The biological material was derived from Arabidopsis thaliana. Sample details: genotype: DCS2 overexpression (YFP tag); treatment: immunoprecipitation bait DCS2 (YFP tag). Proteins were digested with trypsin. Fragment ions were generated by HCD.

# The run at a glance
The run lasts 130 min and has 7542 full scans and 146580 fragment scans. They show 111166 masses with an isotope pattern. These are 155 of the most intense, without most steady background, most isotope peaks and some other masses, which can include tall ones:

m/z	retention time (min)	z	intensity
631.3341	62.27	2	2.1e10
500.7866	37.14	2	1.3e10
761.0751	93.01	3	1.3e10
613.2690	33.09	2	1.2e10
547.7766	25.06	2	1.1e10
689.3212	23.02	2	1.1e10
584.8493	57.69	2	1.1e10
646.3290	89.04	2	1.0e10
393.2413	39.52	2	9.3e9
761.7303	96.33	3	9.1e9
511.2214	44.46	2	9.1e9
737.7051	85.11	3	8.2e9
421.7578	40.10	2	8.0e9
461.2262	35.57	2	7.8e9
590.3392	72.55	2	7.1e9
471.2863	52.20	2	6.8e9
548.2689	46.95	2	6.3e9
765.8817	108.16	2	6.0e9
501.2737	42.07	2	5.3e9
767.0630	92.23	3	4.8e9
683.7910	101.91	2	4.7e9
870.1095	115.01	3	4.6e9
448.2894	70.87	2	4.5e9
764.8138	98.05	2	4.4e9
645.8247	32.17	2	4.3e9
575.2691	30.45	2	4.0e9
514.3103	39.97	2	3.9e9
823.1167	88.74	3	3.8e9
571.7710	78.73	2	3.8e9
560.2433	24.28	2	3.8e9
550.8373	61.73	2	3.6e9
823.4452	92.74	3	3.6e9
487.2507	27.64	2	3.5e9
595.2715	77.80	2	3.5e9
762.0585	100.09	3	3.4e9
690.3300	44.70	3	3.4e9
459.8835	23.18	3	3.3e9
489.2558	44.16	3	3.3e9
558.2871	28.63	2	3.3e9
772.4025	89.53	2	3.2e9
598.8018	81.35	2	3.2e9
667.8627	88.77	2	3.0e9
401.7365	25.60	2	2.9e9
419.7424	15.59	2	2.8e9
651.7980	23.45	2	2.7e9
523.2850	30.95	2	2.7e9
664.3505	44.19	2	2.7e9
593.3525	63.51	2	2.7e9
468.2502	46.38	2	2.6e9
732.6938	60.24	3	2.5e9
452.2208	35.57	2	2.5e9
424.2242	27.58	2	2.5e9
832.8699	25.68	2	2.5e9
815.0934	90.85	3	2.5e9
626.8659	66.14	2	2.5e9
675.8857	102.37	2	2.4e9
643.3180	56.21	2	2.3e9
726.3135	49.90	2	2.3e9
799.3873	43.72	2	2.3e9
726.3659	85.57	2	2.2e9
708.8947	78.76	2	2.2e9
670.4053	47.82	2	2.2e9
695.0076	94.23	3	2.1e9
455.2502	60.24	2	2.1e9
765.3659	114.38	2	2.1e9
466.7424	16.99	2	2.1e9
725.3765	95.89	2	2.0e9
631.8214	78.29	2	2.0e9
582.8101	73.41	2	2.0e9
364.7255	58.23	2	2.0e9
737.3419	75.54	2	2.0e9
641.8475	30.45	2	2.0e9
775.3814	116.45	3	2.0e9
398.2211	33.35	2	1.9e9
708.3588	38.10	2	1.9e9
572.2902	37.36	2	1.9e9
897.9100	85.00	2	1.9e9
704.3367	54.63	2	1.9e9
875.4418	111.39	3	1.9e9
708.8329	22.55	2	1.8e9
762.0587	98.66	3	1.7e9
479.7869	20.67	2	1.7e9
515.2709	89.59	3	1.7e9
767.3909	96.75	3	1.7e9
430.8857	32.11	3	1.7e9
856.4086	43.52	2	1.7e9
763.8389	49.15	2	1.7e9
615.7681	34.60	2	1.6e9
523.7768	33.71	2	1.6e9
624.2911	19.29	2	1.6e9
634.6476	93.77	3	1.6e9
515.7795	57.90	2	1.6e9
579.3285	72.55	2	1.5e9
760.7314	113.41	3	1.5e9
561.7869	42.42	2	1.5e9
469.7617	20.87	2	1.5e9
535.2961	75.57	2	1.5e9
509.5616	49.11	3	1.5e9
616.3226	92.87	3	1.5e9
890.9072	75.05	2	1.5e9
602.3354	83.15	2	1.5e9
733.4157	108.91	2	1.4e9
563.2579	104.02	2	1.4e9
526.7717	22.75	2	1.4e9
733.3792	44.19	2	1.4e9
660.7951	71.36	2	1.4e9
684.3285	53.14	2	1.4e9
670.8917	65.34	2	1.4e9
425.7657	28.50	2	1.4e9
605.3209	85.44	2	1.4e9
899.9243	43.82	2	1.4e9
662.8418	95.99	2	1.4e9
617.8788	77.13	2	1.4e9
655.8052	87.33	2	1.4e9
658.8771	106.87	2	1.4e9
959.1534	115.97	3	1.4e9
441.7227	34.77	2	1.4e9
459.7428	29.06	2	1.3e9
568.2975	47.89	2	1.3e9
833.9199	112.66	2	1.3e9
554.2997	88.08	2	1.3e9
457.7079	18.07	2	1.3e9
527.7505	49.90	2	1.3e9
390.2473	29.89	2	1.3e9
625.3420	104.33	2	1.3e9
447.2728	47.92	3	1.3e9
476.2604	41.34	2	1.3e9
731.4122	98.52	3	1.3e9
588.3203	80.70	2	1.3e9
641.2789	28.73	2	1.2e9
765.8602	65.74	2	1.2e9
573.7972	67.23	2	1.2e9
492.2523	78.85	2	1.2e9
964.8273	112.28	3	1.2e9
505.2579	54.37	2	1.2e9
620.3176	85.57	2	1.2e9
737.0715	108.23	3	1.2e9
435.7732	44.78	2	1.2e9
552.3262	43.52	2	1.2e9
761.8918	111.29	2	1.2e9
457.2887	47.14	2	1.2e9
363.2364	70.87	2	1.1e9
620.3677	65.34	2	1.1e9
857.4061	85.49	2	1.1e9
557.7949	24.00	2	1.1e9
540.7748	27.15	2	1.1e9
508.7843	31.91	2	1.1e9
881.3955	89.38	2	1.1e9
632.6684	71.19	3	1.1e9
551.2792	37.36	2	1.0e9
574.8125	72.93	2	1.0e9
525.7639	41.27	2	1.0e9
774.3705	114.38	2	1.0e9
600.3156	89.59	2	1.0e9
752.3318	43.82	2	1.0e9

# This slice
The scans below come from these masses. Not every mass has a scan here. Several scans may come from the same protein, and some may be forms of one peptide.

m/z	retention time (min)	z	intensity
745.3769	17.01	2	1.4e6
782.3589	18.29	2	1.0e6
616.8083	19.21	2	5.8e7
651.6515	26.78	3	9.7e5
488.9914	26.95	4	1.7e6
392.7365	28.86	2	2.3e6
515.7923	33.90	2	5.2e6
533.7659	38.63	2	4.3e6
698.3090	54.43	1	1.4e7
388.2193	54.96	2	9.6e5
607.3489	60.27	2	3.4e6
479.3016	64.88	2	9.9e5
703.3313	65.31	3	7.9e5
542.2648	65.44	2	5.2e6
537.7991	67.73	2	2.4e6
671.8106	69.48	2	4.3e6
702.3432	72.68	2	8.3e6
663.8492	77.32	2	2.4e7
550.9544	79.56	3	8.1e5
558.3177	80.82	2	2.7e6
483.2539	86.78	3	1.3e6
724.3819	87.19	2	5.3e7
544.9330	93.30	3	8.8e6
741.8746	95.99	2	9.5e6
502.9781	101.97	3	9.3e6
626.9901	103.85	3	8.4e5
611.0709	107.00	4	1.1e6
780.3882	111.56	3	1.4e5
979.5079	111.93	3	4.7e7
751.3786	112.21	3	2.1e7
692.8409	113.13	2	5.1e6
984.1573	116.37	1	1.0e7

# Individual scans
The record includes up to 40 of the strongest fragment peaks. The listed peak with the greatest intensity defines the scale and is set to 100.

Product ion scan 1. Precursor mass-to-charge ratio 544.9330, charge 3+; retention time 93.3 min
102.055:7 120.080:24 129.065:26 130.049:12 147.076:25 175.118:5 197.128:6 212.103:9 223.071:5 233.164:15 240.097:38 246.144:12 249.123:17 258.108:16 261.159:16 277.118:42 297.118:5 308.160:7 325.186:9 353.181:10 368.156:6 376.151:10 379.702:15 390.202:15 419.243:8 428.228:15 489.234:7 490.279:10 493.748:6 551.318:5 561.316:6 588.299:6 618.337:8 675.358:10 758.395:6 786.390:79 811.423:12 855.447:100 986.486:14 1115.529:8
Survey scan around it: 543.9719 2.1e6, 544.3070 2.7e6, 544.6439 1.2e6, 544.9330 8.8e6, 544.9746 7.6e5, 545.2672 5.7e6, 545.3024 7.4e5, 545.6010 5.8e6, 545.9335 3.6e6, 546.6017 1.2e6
Proposed peptide: EQIFEMPT[Dehydrated]GGAAIMR, very likely
Peak assignments:
* 102.06 = a1
* 120.08 = F immonium
* 129.07 = internal-GA
* 175.12 = y1
* 233.16 = internal-IF-CO
* 240.10 = b2-H2O
* 249.12 = internal-FE-CO
* 258.11 = b2
* 261.16 = internal-IF
* 277.12 = internal-FE
* 353.18 = b3-H2O
* 379.70 = y8 2+
* 390.20 = internal-IFE
* 419.24 = y3
* 428.23 = y9 2+
* 490.28 = y4
* 493.75 = y10 2+
* 561.32 = y5
* 618.34 = y6
* 675.36 = y7
* 758.40 = y8
* 855.45 = y9
* 986.49 = y10
* 1115.53 = y11

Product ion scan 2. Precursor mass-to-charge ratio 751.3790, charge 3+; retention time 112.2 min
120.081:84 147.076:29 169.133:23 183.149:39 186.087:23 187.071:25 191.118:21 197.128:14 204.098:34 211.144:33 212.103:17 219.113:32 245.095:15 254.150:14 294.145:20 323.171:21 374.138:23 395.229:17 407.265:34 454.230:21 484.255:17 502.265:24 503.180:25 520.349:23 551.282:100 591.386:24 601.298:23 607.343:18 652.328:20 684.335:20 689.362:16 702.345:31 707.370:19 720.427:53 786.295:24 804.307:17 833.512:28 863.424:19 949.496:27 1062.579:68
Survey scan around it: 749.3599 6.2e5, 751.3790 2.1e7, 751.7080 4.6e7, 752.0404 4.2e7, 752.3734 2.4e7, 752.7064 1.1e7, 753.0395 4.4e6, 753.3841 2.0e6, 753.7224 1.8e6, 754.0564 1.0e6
Proposed peptide: EAPVGFTPPQLDPNTPSPIFAG, toss-up
Peak assignments:
* 120.08 = F immonium
* 147.08 = y2
* 254.15 = internal-PVG
* 294.15 = y3
* 323.17 = internal-PPQ
* 395.23 = internal-PSPI
* 454.23 = b5
* 502.27 = internal-PVGFT
* 551.28 = internal-PPQLD
* 601.30 = b6
* 684.34 = b7-H2O
* 702.35 = b7

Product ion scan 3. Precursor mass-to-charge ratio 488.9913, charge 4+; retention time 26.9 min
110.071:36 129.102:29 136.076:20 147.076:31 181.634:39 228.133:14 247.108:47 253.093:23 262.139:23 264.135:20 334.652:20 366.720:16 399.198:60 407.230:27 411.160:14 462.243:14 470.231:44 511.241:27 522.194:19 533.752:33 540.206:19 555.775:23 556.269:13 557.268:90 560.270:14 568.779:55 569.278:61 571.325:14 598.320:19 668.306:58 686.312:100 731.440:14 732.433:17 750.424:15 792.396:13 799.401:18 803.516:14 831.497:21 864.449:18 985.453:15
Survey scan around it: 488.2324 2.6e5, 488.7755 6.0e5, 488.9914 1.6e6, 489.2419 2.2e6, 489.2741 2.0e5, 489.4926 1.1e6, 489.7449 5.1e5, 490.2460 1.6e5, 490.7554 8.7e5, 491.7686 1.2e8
Proposed peptide: QYAGHKPSVDAIESAHDK, very likely
Peak assignments:
* 110.07 = H immonium
* 129.10 = y1-H2O
* 136.08 = Y immonium
* 253.09 = internal-HD
* 262.14 = y2
* 264.14 = a2
* 334.65 = y6-H2O 2+
* 399.20 = y3
* 411.16 = internal-SAHD
* 470.23 = y4
* 533.75 = b10-NH3 2+
* 557.27 = y5
* 568.78 = b11-H2O 2+
* 569.28 = b11-NH3 2+
* 668.31 = b6-NH3
* 686.31 = y6
* 799.40 = y7
* 985.45 = y9

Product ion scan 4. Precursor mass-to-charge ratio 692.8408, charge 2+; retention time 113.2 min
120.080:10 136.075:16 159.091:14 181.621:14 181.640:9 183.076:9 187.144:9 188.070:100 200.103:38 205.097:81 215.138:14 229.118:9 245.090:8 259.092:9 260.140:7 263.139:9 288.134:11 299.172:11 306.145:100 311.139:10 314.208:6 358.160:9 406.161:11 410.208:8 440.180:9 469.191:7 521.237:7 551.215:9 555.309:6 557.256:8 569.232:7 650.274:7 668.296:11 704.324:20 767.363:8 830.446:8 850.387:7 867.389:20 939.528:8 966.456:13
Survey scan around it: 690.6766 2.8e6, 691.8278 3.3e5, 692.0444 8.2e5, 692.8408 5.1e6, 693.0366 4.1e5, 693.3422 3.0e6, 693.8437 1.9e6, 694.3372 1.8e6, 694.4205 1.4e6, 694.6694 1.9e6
Proposed peptide: AQVEEFYVITW, near certain
Peak assignments:
* 120.08 = F immonium
* 136.08 = Y immonium
* 159.09 = W immonium
* 183.08 = b2-NH3
* 187.14 = internal-IT-CO
* 200.10 = b2
* 205.10 = y1
* 215.14 = internal-IT
* 229.12 = internal-VE
* 259.09 = internal-EE
* 263.14 = internal-YV
* 288.13 = y2-H2O
* 299.17 = b3
* 306.15 = y2
* 311.14 = internal-FY
* 314.21 = internal-VIT
* 358.16 = internal-VEE
* 406.16 = internal-EEF
* 410.21 = b4-H2O
* 440.18 = internal-EFY
* 557.26 = b5
* 704.32 = b6
* 867.39 = b7
* 966.46 = b8

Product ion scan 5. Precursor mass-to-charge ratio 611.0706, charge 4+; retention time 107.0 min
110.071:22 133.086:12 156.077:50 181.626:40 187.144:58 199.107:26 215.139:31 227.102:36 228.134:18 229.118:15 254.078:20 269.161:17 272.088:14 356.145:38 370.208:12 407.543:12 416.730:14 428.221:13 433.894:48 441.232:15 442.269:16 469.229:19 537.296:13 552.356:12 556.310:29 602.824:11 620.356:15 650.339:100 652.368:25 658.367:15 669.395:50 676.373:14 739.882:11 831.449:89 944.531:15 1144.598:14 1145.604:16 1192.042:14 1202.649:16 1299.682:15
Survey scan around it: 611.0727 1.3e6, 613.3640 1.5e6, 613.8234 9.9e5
Proposed peptide: TLVQNLLDSSAPEELPNHLTLH, near certain
Peak assignments:
* 110.07 = H immonium
* 156.08 = y1
* 187.14 = a2
* 199.11 = internal-PE-CO
* 215.14 = b2
* 227.10 = internal-PE
* 228.13 = internal-VQ
* 229.12 = internal-LD
* 269.16 = y2
* 356.15 = internal-PEE
* 370.21 = y3
* 433.89 = y11 3+
* 442.27 = b4
* 469.23 = internal-PEEL
* 537.30 = y9 2+
* 556.31 = b5
* 620.36 = y5
* 650.34 = y11 2+
* 652.37 = b6-NH3
* 669.40 = b6
* 831.45 = y7
* 944.53 = y8
* 1299.68 = y11

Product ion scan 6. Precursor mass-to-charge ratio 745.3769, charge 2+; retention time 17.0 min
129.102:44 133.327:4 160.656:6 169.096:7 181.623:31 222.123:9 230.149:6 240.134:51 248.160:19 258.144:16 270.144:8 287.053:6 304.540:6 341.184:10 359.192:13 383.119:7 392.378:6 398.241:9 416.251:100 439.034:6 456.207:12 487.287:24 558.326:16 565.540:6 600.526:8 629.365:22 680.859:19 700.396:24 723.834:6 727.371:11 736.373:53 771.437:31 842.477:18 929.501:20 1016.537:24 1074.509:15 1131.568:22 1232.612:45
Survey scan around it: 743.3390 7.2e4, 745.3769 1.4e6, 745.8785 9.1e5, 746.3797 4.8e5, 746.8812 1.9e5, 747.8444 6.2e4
Proposed peptide: EKTDSSAAAAAAPATK, near certain
Peak assignments:
* 129.10 = y1-H2O
* 169.10 = internal-AP
* 230.15 = a2
* 240.13 = b2-H2O
* 248.16 = y2
* 258.14 = b2
* 270.14 = internal-PAT
* 341.18 = b3-H2O
* 359.19 = b3
* 398.24 = y4-H2O
* 416.25 = y4
* 456.21 = b4-H2O
* 487.29 = y5
* 558.33 = y6
* 629.37 = y7
* 680.86 = y15 2+
* 700.40 = y8
* 736.37 = parent-H2O 2+
* 771.44 = y9
* 842.48 = y10
* 929.50 = y11
* 1016.54 = y12
* 1074.51 = b12
* 1131.57 = y13
* 1232.61 = y14

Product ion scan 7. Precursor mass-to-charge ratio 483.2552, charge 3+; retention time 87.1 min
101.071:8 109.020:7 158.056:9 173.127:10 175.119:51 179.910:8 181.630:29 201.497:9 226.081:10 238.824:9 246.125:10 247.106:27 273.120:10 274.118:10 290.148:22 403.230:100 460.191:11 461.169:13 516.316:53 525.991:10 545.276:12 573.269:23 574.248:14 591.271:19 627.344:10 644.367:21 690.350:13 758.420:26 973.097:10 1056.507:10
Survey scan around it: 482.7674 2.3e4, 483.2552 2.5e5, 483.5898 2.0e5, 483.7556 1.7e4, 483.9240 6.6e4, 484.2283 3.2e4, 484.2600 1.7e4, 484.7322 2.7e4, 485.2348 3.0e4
Proposed peptide: QYEGLVNQIIDR, near certain
Peak assignments:
* 101.07 = a1
* 175.12 = y1
* 273.12 = y2-NH3
* 274.12 = b2-H2O
* 290.15 = y2
* 403.23 = y3
* 460.19 = b4-H2O
* 461.17 = b4-NH3
* 516.32 = y4
* 573.27 = b5-H2O
* 574.25 = b5-NH3
* 591.27 = b5
* 627.34 = y5-NH3
* 644.37 = y5
* 690.35 = b6
* 758.42 = y6

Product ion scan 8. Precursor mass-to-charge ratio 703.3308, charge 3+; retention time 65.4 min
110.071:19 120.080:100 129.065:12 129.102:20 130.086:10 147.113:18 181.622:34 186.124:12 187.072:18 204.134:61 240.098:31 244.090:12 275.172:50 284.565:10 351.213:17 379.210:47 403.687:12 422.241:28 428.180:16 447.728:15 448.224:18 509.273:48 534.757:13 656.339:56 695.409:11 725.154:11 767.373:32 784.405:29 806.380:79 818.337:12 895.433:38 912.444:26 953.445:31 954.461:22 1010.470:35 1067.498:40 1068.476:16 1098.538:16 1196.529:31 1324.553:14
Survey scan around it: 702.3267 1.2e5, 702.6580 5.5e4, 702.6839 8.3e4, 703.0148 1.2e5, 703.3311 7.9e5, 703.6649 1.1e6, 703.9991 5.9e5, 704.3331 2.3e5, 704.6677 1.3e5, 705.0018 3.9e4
Proposed peptide: AVAHPASGDFGGEQQFSFAGK, near certain
Peak assignments:
* 110.07 = H immonium
* 120.08 = F immonium
* 129.07 = internal-AG
* 129.10 = y1-H2O
* 130.09 = y1-NH3
* 147.11 = y1
* 186.12 = y2-H2O
* 187.07 = internal-GE
* 204.13 = y2
* 275.17 = y3
* 351.21 = a4
* 379.21 = b4
* 403.69 = b9 2+
* 422.24 = y4
* 428.18 = internal-PASGD
* 447.73 = y8-H2O 2+
* 448.22 = y8-NH3 2+
* 509.27 = y5
* 656.34 = y6
* 767.37 = y7-NH3
* 784.41 = y7
* 806.38 = b9
* 895.43 = y8-NH3
* 912.44 = y8
* 953.45 = b10
* 1010.47 = b11
* 1067.50 = b12
* 1098.54 = y10
* 1196.53 = b13

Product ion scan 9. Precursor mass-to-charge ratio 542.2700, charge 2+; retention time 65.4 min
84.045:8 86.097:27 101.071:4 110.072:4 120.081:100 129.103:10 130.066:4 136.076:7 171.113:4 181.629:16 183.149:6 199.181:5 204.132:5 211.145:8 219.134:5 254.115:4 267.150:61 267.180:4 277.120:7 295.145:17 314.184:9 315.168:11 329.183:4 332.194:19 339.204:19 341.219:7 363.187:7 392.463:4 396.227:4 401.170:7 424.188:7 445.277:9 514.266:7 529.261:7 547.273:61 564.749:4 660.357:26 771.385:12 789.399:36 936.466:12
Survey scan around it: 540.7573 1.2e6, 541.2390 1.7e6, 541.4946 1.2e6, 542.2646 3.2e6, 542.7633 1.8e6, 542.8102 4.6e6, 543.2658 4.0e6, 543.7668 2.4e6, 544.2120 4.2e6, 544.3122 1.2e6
Proposed peptide: FFELPSSEK, near certain
Peak assignments:
* 84.05 = E-H2O immonium
* 86.10 = L/I immonium
* 120.08 = F immonium
* 129.10 = y1-H2O
* 183.15 = internal-LP-CO
* 211.15 = internal-LP
* 267.15 = a2
* 277.12 = internal-FE
* 295.15 = b2
* 363.19 = y3
* 401.17 = internal-PSSE
* 424.19 = b3
* 529.26 = y5-H2O
* 547.27 = y5
* 660.36 = y6
* 771.39 = y7-H2O
* 789.40 = y7
* 936.47 = y8

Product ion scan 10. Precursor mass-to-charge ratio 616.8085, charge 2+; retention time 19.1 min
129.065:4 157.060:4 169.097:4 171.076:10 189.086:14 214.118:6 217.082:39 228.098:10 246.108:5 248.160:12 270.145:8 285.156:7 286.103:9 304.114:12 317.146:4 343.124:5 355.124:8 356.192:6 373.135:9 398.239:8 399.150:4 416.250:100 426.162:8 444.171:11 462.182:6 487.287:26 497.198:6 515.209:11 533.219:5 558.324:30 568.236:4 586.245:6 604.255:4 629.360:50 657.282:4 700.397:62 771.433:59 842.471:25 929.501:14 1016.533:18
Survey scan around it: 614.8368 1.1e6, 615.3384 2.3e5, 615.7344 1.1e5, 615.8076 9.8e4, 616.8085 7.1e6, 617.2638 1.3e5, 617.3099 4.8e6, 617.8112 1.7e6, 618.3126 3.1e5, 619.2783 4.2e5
Relative to scan 6, this peptide measures about 257.14 Da lighter. The peaks in common include scan 6's y5, y6, y7, y8, y9, y10, y11 and y12.
Proposed peptide: TDSSAAAAAAPATK, near certain
Peak assignments:
* 169.10 = internal-AP
* 189.09 = a2
* 214.12 = internal-AAA
* 217.08 = b2
* 228.10 = internal-SSA-H2O
* 246.11 = internal-SSA
* 248.16 = y2
* 270.15 = internal-PAT
* 285.16 = internal-AAAA
* 286.10 = b3-H2O
* 304.11 = b3
* 317.15 = internal-SSAA
* 373.14 = b4-H2O
* 398.24 = y4-H2O
* 416.25 = y4
* 444.17 = b5-H2O
* 462.18 = b5
* 487.29 = y5
* 515.21 = b6-H2O
* 533.22 = b6
* 558.32 = y6
* 586.25 = b7-H2O
* 604.26 = b7
* 629.36 = y7
* 657.28 = b8-H2O
* 700.40 = y8
* 771.43 = y9
* 842.47 = y10
* 929.50 = y11
* 1016.53 = y12

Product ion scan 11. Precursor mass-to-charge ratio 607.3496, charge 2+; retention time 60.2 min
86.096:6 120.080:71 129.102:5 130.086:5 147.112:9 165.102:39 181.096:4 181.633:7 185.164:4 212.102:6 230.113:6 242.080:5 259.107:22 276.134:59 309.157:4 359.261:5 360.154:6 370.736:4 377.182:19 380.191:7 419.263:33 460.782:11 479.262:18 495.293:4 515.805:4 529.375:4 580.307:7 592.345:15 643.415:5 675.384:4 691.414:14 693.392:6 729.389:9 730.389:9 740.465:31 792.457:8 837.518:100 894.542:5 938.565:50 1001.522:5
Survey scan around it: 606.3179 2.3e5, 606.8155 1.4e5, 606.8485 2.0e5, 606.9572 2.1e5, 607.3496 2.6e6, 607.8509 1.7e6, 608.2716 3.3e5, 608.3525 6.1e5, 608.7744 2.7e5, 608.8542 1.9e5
Proposed peptide: FQTPPNAVLVK, near certain
Peak assignments:
* 86.10 = L/I immonium
* 120.08 = F immonium
* 129.10 = y1-H2O
* 130.09 = y1-NH3
* 147.11 = y1
* 212.10 = internal-PN
* 230.11 = internal-QT
* 259.11 = b2-NH3
* 276.13 = b2
* 309.16 = internal-PPN
* 359.26 = y3
* 360.15 = b3-NH3
* 370.74 = y7 2+
* 377.18 = b3
* 380.19 = internal-PPNA
* 419.26 = y8 2+
* 460.78 = y9-H2O 2+
* 479.26 = internal-PPNAV
* 495.29 = internal-PNAVL
* 529.38 = y5
* 592.35 = internal-PPNAVL
* 643.42 = y6
* 740.47 = y7
* 837.52 = y8
* 938.57 = y9

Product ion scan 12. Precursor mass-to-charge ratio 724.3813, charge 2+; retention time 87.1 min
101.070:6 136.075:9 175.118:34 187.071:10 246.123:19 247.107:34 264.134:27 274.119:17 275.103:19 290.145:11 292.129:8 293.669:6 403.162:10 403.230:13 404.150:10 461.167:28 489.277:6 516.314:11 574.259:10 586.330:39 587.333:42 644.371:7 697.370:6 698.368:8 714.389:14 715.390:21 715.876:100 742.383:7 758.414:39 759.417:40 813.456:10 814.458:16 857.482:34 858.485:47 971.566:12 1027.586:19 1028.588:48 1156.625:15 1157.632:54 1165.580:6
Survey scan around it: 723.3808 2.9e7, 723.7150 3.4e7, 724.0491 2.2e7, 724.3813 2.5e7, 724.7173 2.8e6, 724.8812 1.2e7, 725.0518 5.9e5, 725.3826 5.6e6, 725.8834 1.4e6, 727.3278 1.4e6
The same neutral mass as scan 7, at another charge and at about the same time. The peaks in common include scan 7's y1, y2, y3, y4, y5 and y6.
Proposed peptide: QYEGLVNQIIDR, near certain
Peak assignments:
* 101.07 = a1
* 136.08 = Y immonium
* 175.12 = y1
* 187.07 = internal-EG
* 264.13 = a2
* 274.12 = b2-H2O
* 275.10 = b2-NH3
* 290.15 = y2
* 292.13 = b2
* 403.16 = b3-H2O
* 403.23 = y3
* 461.17 = b4-NH3
* 516.31 = y4
* 644.37 = y5
* 758.41 = y6
* 857.48 = y7
* 1027.59 = y9
* 1156.63 = y10

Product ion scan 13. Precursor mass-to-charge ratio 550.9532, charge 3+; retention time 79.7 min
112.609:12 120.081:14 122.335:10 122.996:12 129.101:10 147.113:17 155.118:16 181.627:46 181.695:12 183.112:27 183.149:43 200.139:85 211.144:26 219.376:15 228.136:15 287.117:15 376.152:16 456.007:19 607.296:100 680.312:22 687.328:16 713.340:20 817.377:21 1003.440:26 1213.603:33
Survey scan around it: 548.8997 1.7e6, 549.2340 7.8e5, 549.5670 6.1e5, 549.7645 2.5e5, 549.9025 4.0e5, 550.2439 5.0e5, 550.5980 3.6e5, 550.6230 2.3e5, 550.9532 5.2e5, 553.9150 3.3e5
Proposed peptide: NLPLPLWHSSEETK, very likely
Peak assignments:
* 147.11 = y1
* 183.15 = internal-LP-CO
* 200.14 = a2
* 211.14 = internal-LP
* 228.14 = b2
* 607.30 = y10 2+
* 680.31 = y6
* 817.38 = y7
* 1003.44 = y8
* 1213.60 = y10

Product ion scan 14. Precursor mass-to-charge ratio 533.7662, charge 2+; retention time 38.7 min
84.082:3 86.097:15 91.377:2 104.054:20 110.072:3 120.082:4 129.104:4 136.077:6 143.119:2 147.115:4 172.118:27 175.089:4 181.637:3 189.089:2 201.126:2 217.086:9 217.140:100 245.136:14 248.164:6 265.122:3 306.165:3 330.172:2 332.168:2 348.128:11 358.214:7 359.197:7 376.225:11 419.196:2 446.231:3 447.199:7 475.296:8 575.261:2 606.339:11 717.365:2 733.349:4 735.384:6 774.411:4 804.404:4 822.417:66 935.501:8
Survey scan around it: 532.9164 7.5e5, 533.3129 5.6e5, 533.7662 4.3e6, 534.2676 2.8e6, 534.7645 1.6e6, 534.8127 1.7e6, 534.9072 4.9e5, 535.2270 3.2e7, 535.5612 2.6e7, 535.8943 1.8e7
Proposed peptide: MISEMVQTK, near certain
Peak assignments:
* 84.08 = K-NH3 immonium
* 86.10 = L/I immonium
* 104.05 = M immonium
* 129.10 = y1-H2O
* 147.12 = y1
* 189.09 = internal-SE-CO
* 201.13 = internal-IS
* 217.09 = internal-SE
* 217.14 = a2
* 245.14 = b2
* 248.16 = y2
* 330.17 = internal-ISE
* 332.17 = b3
* 348.13 = internal-SEM
* 358.21 = y3-H2O
* 359.20 = y3-NH3
* 376.23 = y3
* 447.20 = internal-SEMV
* 475.30 = y4
* 606.34 = y5
* 717.37 = y6-H2O
* 735.38 = y6
* 804.40 = y7-H2O
* 822.42 = y7
* 935.50 = y8

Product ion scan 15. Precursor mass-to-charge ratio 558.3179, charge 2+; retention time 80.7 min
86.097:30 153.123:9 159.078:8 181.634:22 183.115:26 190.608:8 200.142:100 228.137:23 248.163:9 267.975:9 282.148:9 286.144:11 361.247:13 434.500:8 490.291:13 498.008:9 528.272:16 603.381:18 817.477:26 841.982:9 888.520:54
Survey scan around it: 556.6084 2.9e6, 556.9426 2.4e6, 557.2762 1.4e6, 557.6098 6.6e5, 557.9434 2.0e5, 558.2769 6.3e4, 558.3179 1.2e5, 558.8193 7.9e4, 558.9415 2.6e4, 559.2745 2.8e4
Proposed peptide: NLADVIEITK, near certain
Peak assignments:
* 86.10 = L/I immonium
* 200.14 = a2
* 228.14 = b2
* 248.16 = y2
* 282.15 = b3-NH3
* 286.14 = internal-ADV
* 361.25 = y3
* 490.29 = y4
* 603.38 = y5
* 817.48 = y7
* 888.52 = y8

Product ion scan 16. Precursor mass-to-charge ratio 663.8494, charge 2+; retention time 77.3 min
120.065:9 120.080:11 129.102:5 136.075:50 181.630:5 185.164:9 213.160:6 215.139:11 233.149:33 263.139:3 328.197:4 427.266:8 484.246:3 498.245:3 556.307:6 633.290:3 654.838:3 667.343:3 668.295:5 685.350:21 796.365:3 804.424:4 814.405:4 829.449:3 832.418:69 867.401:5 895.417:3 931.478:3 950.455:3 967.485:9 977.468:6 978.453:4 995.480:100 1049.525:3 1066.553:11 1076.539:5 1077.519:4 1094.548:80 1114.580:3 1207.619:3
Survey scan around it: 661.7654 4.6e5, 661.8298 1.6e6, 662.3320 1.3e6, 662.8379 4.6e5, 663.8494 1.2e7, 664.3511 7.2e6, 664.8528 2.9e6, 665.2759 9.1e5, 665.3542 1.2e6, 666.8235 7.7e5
Proposed peptide: KAQVEEFYVIT, near certain
Peak assignments:
* 120.07 = y1
* 120.08 = F immonium
* 136.08 = Y immonium
* 185.16 = internal-VI-CO
* 213.16 = internal-VI
* 215.14 = y2-H2O
* 233.15 = y2
* 263.14 = internal-YV
* 328.20 = b3
* 427.27 = b4
* 498.25 = b8 2+
* 556.31 = b5
* 654.84 = parent-H2O 2+
* 667.34 = b6-H2O
* 685.35 = b6
* 804.42 = a7
* 814.41 = b7-H2O
* 832.42 = b7
* 967.49 = a8
* 977.47 = b8-H2O
* 978.45 = b8-NH3
* 995.48 = b8
* 1066.55 = a9
* 1076.54 = b9-H2O
* 1077.52 = b9-NH3
* 1094.55 = b9

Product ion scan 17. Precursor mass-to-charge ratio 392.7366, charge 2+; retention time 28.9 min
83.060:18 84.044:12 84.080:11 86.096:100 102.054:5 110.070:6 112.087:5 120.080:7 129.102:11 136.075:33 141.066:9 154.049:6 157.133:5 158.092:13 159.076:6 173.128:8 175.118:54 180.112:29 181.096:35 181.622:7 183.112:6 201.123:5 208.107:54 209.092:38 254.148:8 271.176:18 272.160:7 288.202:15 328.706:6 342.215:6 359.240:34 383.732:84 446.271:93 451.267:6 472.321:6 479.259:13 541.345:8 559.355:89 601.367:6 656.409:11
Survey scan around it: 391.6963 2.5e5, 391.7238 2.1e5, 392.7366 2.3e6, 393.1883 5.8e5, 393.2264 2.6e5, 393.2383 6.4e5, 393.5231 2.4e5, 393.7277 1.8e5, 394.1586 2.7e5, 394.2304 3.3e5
Proposed peptide: QPLSAIR, near certain
Peak assignments:
* 84.04 = Q-NH3 immonium
* 86.10 = L/I immonium
* 112.09 = R-NH3 immonium
* 141.07 = internal-SA-H2O
* 158.09 = y1-NH3
* 159.08 = internal-SA
* 173.13 = internal-LS-CO
* 175.12 = y1
* 183.11 = internal-LS-H2O
* 201.12 = internal-LS
* 208.11 = b2-H2O
* 209.09 = b2-NH3
* 254.15 = internal-LSA-H2O
* 271.18 = y2-NH3
* 272.16 = internal-LSA
* 288.20 = y2
* 328.71 = y6 2+
* 342.22 = y3-NH3
* 359.24 = y3
* 383.73 = parent-H2O 2+
* 446.27 = y4
* 479.26 = b5-H2O
* 541.35 = y5-H2O
* 559.36 = y5
* 656.41 = y6

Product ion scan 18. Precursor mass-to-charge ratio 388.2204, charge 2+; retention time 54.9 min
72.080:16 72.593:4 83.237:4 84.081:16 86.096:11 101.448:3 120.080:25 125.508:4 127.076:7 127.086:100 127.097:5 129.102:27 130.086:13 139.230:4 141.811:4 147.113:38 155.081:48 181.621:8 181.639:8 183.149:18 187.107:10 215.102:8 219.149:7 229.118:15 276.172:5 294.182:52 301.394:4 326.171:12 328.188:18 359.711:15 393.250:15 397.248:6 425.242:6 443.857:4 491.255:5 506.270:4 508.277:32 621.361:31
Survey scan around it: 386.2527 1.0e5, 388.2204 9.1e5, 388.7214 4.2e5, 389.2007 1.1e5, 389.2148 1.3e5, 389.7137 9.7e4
Proposed peptide: GPIDVFK, near certain
Peak assignments:
* 72.08 = V immonium
* 84.08 = K-NH3 immonium
* 86.10 = L/I immonium
* 120.08 = F immonium
* 127.09 = a2
* 129.10 = y1-H2O
* 130.09 = y1-NH3
* 147.11 = y1
* 155.08 = b2
* 187.11 = internal-DV-CO
* 215.10 = internal-DV
* 229.12 = internal-ID
* 276.17 = y2-H2O
* 294.18 = y2
* 326.17 = internal-PID
* 328.19 = internal-IDV
* 359.71 = y6 2+
* 393.25 = y3
* 425.24 = internal-PIDV
* 491.26 = y4-NH3
* 508.28 = y4
* 621.36 = y5

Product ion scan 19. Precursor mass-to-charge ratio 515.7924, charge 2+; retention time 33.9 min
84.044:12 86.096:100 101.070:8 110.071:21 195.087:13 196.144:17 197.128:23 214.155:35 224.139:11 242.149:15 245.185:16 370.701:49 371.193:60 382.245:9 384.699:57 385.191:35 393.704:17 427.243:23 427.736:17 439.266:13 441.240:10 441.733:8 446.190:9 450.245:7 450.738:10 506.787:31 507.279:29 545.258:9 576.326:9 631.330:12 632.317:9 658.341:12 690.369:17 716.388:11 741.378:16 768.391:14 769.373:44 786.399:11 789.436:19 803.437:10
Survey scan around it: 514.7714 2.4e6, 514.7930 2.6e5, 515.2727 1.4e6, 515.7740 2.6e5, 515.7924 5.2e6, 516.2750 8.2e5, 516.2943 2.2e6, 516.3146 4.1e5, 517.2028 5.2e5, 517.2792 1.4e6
Proposed peptide: QLVNHGHIL, near certain
Peak assignments:
* 84.04 = Q-NH3 immonium
* 86.10 = L/I immonium
* 101.07 = a1
* 110.07 = H immonium
* 195.09 = internal-HG
* 214.16 = a2
* 224.14 = b2-H2O
* 242.15 = b2
* 245.19 = y2
* 382.25 = y3
* 384.70 = b7-H2O 2+
* 385.19 = b7-NH3 2+
* 393.70 = b7 2+
* 439.27 = y4
* 441.24 = b8-H2O 2+
* 441.73 = b8-NH3 2+
* 446.19 = internal-NHGH
* 450.25 = b8 2+
* 506.79 = parent-H2O 2+
* 507.28 = parent-NH3 2+
* 576.33 = y5
* 631.33 = b6-H2O
* 632.32 = b6-NH3
* 690.37 = y6
* 768.39 = b7-H2O
* 769.37 = b7-NH3
* 786.40 = b7
* 789.44 = y7

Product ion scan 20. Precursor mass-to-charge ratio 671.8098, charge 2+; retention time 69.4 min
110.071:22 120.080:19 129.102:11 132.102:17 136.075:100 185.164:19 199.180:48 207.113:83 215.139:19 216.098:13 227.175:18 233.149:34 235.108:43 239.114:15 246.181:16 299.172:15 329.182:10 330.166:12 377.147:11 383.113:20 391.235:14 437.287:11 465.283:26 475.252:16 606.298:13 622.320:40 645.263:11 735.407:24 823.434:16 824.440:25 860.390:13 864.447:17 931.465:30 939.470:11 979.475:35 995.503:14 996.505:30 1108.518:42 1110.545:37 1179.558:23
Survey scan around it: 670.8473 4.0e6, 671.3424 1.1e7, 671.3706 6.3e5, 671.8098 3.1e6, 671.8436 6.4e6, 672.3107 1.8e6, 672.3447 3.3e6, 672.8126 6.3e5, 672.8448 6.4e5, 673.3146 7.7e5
Proposed peptide: YAEDEIFNDVK, near certain
Peak assignments:
* 120.08 = F immonium
* 129.10 = y1-H2O
* 136.08 = Y immonium
* 207.11 = a2
* 235.11 = b2
* 246.18 = y2
* 377.15 = internal-FND
* 475.25 = y4
* 622.32 = y5
* 735.41 = y6
* 864.45 = y7
* 979.48 = y8
* 1108.52 = y9
* 1179.56 = y10

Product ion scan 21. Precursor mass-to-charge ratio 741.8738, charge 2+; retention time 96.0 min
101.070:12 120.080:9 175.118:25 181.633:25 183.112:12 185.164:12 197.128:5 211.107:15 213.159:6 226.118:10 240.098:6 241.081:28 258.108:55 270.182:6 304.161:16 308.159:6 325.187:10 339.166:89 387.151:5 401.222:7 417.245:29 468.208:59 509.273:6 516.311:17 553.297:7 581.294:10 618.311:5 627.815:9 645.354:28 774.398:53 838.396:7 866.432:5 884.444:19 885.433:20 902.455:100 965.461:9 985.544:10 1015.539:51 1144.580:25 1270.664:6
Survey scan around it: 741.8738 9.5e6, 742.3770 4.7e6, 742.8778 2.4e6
Proposed peptide: [Gln->pyro-Glu]-QVQEIQEEVLER, near certain
Peak assignments:
* 101.07 = Q immonium
* 175.12 = y1
* 183.11 = a2
* 185.16 = internal-VL-CO
* 211.11 = b2
* 213.16 = internal-VL
* 240.10 = internal-QE-H2O
* 258.11 = internal-QE
* 304.16 = y2
* 339.17 = b3
* 387.15 = internal-QEE
* 417.25 = y3
* 468.21 = b4
* 516.31 = y4
* 553.30 = a5
* 581.29 = b5
* 627.82 = y10-H2O 2+
* 645.35 = y5
* 774.40 = y6
* 838.40 = b7
* 884.44 = y7-H2O
* 885.43 = y7-NH3
* 902.46 = y7
* 1015.54 = y8
* 1144.58 = y9

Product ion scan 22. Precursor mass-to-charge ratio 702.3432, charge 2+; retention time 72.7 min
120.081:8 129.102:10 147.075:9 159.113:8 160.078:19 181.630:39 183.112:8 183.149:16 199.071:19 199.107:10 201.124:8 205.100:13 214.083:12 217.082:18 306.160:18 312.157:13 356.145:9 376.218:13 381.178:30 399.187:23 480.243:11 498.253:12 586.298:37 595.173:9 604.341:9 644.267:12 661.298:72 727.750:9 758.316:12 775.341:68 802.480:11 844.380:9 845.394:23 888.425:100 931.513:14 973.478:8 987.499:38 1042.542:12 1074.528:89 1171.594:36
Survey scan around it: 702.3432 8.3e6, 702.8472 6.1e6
Proposed peptide: ESISVLNPEEMR, near certain
Peak assignments:
* 183.11 = internal-SI-H2O
* 199.07 = b2-H2O
* 201.12 = internal-SI
* 217.08 = b2
* 306.16 = y2
* 312.16 = b3-H2O
* 356.15 = internal-PEE
* 399.19 = b4-H2O
* 498.25 = b5-H2O
* 644.27 = y5-NH3
* 661.30 = y5
* 758.32 = y6-NH3
* 775.34 = y6
* 888.43 = y7
* 987.50 = y8
* 1074.53 = y9

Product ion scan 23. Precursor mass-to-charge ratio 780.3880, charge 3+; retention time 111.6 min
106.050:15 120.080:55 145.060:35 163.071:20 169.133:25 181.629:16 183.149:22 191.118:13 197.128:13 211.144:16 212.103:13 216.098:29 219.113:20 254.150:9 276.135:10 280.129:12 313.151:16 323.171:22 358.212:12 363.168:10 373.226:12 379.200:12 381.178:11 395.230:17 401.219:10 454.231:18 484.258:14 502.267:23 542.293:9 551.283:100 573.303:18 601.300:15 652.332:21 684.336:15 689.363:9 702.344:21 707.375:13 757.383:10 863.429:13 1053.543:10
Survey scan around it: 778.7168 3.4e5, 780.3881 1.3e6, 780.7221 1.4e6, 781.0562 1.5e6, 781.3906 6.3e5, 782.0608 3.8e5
Proposed peptide: EAPVGFTPPQLDPNTPSPIFAGS, very likely
Peak assignments:
* 106.05 = y1
* 120.08 = F immonium
* 145.06 = y2-H2O
* 163.07 = y2
* 216.10 = y3-H2O
* 254.15 = internal-PVG
* 276.14 = internal-FAG
* 280.13 = b3-H2O
* 313.15 = internal-PNT
* 323.17 = internal-PPQ
* 358.21 = internal-PIF
* 363.17 = y4-H2O
* 379.20 = b4-H2O
* 381.18 = y4
* 395.23 = internal-PSPI
* 401.22 = internal-PVGF
* 454.23 = b5
* 502.27 = internal-PVGFT
* 551.28 = internal-PPQLD
* 573.30 = y6-H2O
* 601.30 = b6
* 684.34 = b7-H2O
* 702.34 = b7
* 757.38 = y8-H2O

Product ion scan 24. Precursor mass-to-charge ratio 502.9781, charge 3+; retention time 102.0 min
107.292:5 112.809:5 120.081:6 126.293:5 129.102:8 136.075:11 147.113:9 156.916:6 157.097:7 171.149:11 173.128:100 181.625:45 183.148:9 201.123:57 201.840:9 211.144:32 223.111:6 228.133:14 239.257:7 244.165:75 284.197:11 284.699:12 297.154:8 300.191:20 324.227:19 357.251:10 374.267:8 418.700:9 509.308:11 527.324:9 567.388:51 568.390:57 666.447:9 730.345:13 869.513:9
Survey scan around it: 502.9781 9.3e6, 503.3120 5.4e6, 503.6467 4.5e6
Proposed peptide: no confident match

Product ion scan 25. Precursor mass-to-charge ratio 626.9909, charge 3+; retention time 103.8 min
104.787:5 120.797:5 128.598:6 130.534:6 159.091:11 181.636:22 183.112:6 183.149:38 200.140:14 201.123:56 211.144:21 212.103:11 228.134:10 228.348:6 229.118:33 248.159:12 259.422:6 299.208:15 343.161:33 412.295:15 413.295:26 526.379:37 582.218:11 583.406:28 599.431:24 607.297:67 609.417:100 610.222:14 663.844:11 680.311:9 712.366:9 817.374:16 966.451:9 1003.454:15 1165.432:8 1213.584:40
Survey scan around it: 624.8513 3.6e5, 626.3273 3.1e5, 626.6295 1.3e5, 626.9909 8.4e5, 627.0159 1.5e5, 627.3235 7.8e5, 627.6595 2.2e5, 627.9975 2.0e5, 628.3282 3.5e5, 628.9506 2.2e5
Compared with scan 13, the neutral mass is about 228.11 Da heavier. Shared peaks include scan 13's y6, y7, y8, y10 and y10 2+.
Proposed peptide: DLNLPLPLWHSSEETK, near certain
Peak assignments:
* 159.09 = W immonium
* 183.15 = internal-LP-CO
* 200.14 = internal-LN-CO
* 201.12 = a2
* 211.14 = internal-LP
* 228.13 = internal-LN
* 229.12 = b2
* 248.16 = y2
* 343.16 = b3
* 607.30 = y10 2+
* 663.84 = y11 2+
* 680.31 = y6
* 712.37 = y12 2+
* 817.37 = y7
* 1003.45 = y8
* 1213.58 = y10

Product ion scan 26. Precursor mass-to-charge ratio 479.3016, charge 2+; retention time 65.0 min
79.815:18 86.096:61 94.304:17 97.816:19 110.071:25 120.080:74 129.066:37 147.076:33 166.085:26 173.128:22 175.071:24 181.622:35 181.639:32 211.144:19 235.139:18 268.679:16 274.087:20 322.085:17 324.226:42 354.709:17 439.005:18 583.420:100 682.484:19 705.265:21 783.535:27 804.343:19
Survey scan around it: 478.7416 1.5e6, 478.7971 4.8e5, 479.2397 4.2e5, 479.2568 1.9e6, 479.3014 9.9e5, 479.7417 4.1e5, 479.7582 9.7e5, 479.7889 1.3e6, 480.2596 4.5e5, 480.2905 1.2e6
Proposed peptide: SSTVPLLIK, likely
Peak assignments:
* 86.10 = L/I immonium
* 147.08 = a2
* 175.07 = b2
* 324.23 = internal-PLL
* 583.42 = y5
* 682.48 = y6
* 783.54 = y7

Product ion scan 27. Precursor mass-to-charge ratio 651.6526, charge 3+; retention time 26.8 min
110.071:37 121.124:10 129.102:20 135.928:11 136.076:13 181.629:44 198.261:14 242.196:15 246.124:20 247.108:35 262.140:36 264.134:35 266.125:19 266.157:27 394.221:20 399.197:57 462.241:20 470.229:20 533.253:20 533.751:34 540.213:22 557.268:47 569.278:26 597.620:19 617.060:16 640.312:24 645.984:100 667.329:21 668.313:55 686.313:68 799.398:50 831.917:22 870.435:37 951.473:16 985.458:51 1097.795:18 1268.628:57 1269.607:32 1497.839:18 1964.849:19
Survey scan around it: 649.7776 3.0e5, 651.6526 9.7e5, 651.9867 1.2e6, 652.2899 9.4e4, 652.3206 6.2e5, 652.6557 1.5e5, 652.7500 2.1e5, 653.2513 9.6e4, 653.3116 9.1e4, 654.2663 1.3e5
The same neutral mass as scan 3, in a different charge state and at about the same time. Recurring here: that scan's y2, y3, y4, y5, y6, y7 and y9.
Proposed peptide: QYAGHKPSVDAIESAHDK, near certain
Peak assignments:
* 110.07 = H immonium
* 129.10 = y1-H2O
* 136.08 = Y immonium
* 262.14 = y2
* 264.13 = a2
* 266.13 = internal-AGH
* 394.22 = internal-AGHK
* 399.20 = y3
* 470.23 = y4
* 533.25 = b10-H2O 2+
* 533.75 = b10-NH3 2+
* 540.21 = b5-NH3
* 557.27 = y5
* 569.28 = b11-NH3 2+
* 645.98 = parent-NH3 3+
* 667.33 = b6-H2O
* 668.31 = b6-NH3
* 686.31 = y6
* 799.40 = y7
* 870.44 = y8
* 951.47 = b9-NH3
* 985.46 = y9
* 1268.63 = y12

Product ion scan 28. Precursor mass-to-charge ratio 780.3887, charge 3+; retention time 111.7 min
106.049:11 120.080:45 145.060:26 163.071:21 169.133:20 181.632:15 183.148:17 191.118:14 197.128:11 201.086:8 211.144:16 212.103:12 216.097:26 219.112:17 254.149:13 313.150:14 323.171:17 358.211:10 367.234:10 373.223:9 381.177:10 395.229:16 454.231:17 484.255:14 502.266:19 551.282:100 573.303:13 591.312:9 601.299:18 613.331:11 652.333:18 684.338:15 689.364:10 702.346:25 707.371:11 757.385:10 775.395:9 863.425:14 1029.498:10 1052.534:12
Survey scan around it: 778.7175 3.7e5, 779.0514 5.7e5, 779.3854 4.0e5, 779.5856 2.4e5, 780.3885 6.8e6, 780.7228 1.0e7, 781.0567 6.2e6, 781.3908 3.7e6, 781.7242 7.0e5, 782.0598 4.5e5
Same precursor as scan 23 and at about the same time. Recurring here: that scan's b5, b6, b7, y1, y2 and y4.
Proposed peptide: EAPVGFTPPQLDPNTPSPIFAGS, very likely
Peak assignments:
* 106.05 = y1
* 120.08 = F immonium
* 145.06 = y2-H2O
* 163.07 = y2
* 201.09 = b2
* 216.10 = y3-H2O
* 254.15 = internal-PVG
* 313.15 = internal-PNT
* 323.17 = internal-PPQ
* 358.21 = internal-PIF
* 381.18 = y4
* 395.23 = internal-PSPI
* 454.23 = b5
* 502.27 = internal-PVGFT
* 551.28 = internal-PPQLD
* 573.30 = y6-H2O
* 591.31 = y6
* 601.30 = b6
* 613.33 = internal-PSPIFA
* 684.34 = b7-H2O
* 702.35 = b7
* 757.39 = y8-H2O
* 775.40 = y8

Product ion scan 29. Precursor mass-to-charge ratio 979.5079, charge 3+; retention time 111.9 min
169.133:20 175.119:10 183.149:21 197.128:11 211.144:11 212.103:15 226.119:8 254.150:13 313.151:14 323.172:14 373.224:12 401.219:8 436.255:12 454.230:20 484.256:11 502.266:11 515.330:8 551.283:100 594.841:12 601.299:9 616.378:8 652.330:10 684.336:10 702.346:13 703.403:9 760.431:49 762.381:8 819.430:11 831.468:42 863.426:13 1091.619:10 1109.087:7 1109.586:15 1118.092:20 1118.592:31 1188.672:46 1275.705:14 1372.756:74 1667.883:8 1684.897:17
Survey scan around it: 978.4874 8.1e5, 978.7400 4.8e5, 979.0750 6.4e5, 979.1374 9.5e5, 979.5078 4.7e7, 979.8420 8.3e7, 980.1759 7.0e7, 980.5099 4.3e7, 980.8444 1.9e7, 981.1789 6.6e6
Against scan 28, the neutral mass is about 597.36 Da heavier. Shared peaks include scan 28's b5, b6 and b7. Moved by the same mass: that scan's y1 to 703.40 (y7 here), y2 to 760.43 (y8 here), y6 to 1188.67 (y12 here), y8 to 1372.76 (y14 here).
Proposed peptide: EAPVGFTPPQLDPNTPSPIFAGSTGGLLR, near certain
Peak assignments:
* 169.13 = internal-PV-CO
* 175.12 = y1
* 183.15 = internal-PI-CO
* 197.13 = internal-PV
* 211.14 = internal-PI
* 212.10 = internal-PN
* 226.12 = internal-PQ
* 254.15 = internal-PVG
* 313.15 = internal-PNT
* 323.17 = internal-PPQ
* 401.22 = internal-PVGF
* 436.26 = internal-PPQL
* 454.23 = b5
* 502.27 = internal-PVGFT
* 515.33 = y5
* 551.28 = internal-PPQLD
* 594.84 = y12 2+
* 601.30 = b6
* 616.38 = y6
* 684.34 = b7-H2O
* 702.35 = b7
* 703.40 = y7
* 760.43 = y8
* 831.47 = y9
* 1091.62 = y11
* 1109.09 = y22-H2O 2+
* 1109.59 = y22-NH3 2+
* 1118.09 = y22 2+
* 1118.59 = y22 2+ isotope
* 1188.67 = y12
* 1275.71 = y13
* 1372.76 = y14
* 1667.88 = y17-NH3
* 1684.90 = y17

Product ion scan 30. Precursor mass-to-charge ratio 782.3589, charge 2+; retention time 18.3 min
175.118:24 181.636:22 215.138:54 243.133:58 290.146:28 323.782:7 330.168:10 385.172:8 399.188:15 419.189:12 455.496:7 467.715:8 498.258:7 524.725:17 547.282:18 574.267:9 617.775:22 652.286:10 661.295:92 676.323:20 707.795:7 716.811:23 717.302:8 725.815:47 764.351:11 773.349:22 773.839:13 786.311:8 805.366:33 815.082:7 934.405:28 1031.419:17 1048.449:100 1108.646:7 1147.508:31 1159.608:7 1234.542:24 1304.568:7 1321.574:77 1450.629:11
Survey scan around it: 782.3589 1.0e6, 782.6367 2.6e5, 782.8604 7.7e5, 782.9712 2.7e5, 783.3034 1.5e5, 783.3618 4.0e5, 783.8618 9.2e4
Proposed peptide: IESSVNEEEKEDR, near certain
Peak assignments:
* 175.12 = y1
* 215.14 = a2
* 243.13 = b2
* 290.15 = y2
* 330.17 = b3
* 399.19 = b4-H2O
* 419.19 = y3
* 467.72 = y7 2+
* 498.26 = b5-H2O
* 524.73 = y8 2+
* 547.28 = y4
* 574.27 = y9 2+
* 617.78 = y10 2+
* 652.29 = y11-H2O 2+
* 661.30 = y11 2+
* 676.32 = y5
* 716.81 = y12-H2O 2+
* 717.30 = y12-NH3 2+
* 725.82 = y12 2+
* 773.35 = parent-H2O 2+
* 773.84 = parent-NH3 2+
* 805.37 = y6
* 934.41 = y7
* 1031.42 = y8-NH3
* 1048.45 = y8
* 1147.51 = y9
* 1234.54 = y10
* 1304.57 = y11-NH3
* 1321.57 = y11
* 1450.63 = y12

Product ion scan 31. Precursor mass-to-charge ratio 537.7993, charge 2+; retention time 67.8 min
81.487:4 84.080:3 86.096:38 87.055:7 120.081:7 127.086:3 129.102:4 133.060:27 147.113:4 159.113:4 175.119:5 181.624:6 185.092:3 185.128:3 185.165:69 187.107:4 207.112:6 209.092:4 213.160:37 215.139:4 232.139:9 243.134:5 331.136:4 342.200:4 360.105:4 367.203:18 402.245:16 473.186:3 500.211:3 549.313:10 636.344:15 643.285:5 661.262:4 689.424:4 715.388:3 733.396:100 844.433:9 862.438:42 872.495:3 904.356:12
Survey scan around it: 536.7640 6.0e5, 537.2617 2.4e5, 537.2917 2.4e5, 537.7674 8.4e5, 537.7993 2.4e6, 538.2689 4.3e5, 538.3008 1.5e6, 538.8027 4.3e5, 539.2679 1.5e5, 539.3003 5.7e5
Proposed peptide: VIEPSFGIGR, near certain
Peak assignments:
* 86.10 = L/I immonium
* 120.08 = F immonium
* 175.12 = y1
* 185.09 = internal-PS
* 185.17 = a2
* 213.16 = b2
* 215.14 = internal-IE-CO
* 232.14 = y2
* 243.13 = internal-IE
* 342.20 = b3
* 367.20 = y7 2+
* 402.25 = y4
* 549.31 = y5
* 636.34 = y6
* 715.39 = y7-H2O
* 733.40 = y7
* 844.43 = y8-H2O
* 862.44 = y8

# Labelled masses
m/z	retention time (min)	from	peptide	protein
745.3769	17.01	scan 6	EKTDSSAAAAAAPATK	psaD1
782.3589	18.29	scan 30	IESSVNEEEKEDR	At1g15730/F7H2_7 (Q9LMR1)
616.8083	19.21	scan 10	TDSSAAAAAAPATK	psaD1
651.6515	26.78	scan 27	QYAGHKPSVDAIESAHDK	Protein CHAPERONE-LIKE PROTEIN OF POR1, chloroplastic (A0A5S9XJR6)
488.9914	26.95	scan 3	QYAGHKPSVDAIESAHDK	Protein CHAPERONE-LIKE PROTEIN OF POR1, chloroplastic (A0A5S9XJR6)
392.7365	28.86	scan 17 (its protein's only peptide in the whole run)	QPLSAIR	YLMG1-1 (or a close relative) (rests on one peptide)
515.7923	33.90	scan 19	QLVNHGHIL	rps4
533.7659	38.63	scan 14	MISEMVQTK	At1g15730/F7H2_7 (Q9LMR1)
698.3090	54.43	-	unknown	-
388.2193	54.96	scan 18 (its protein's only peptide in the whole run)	GPIDVFK	Uncharacterized protein (A0A5S9WTA8) (rests on one peptide)
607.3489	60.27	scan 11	FQTPPNAVLVK	Protein CHAPERONE-LIKE PROTEIN OF POR1, chloroplastic (A0A5S9XJR6)
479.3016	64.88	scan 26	SSTVPLLIK (uncertain)	OXA1, if the peptide is right
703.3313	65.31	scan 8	AVAHPASGDFGGEQQFSFAGK	PIN3
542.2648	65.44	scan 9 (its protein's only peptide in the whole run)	FFELPSSEK	FLS1 (rests on one peptide)
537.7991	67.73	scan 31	VIEPSFGIGR	At1g29880
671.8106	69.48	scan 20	YAEDEIFNDVK	At1g15730/F7H2_7 (Q9LMR1)
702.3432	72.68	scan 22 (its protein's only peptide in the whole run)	ESISVLNPEEMR	hypothetical protein (A0A7G2EYX9) (rests on one peptide)
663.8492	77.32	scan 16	KAQVEEFYVIT	psaD1 (or a close relative)
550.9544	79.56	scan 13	NLPLPLWHSSEETK	FLN2
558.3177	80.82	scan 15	NLADVIEITK	FLN2
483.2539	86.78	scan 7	QYEGLVNQIIDR	rps4
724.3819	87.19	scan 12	QYEGLVNQIIDR	rps4
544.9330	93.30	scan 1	EQIFEMPT[Dehydrated]GGAAIMR	psaD1 (or a close relative)
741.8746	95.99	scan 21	[Gln->pyro-Glu]-QVQEIQEEVLER	At4g13200
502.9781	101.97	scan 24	unknown	-
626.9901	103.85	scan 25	DLNLPLPLWHSSEETK	FLN2
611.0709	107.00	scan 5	TLVQNLLDSSAPEELPNHLTLH	rps4
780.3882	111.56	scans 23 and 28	EAPVGFTPPQLDPNTPSPIFAGS	psaD1 (or a close relative)
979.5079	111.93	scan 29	EAPVGFTPPQLDPNTPSPIFAGSTGGLLR	psaD1 (or a close relative)
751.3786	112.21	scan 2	EAPVGFTPPQLDPNTPSPIFAG (uncertain)	psaD1 (or a close relative), if the peptide is right
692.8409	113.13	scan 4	AQVEEFYVITW	psaD1 (or a close relative)
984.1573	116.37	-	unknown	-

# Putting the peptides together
- Scans 1, 4, 6, 10, 16, 23, 28 and 29: 7 peptides of Photosystem I reaction center subunit II-1, chloroplastic (psaD1, Q9S7H1). These scans cover residues 46-102 and 107-121 of its 208 residues. 5 of the peptides could also come from a close relative. Scan 2 may belong here too.
- Scans 3, 11 and 27: 2 peptides of Protein CHAPERONE-LIKE PROTEIN OF POR1, chloroplastic (C24_LOCUS15357, A0A5S9XJR6). These scans cover residues 203-220 and 256-266 of its 365 residues.
- Scans 5, 7, 12 and 19: 3 peptides of Small ribosomal subunit protein uS4c (rps4, P56799). These scans cover residues 109-117, 146-167 and 170-181 of its 201 residues.
- Scans 13, 15 and 25: 3 peptides of Fructokinase-like 2, chloroplastic (FLN2, F4I0K2). These scans cover residues 380-395 and 403-412 of its 614 residues.
- Scans 14, 20 and 30: 3 peptides of At1g15730/F7H2_7 (At1g15730, Q9LMR1). These scans cover residues 167-175, 200-210 and 302-314 of its 448 residues.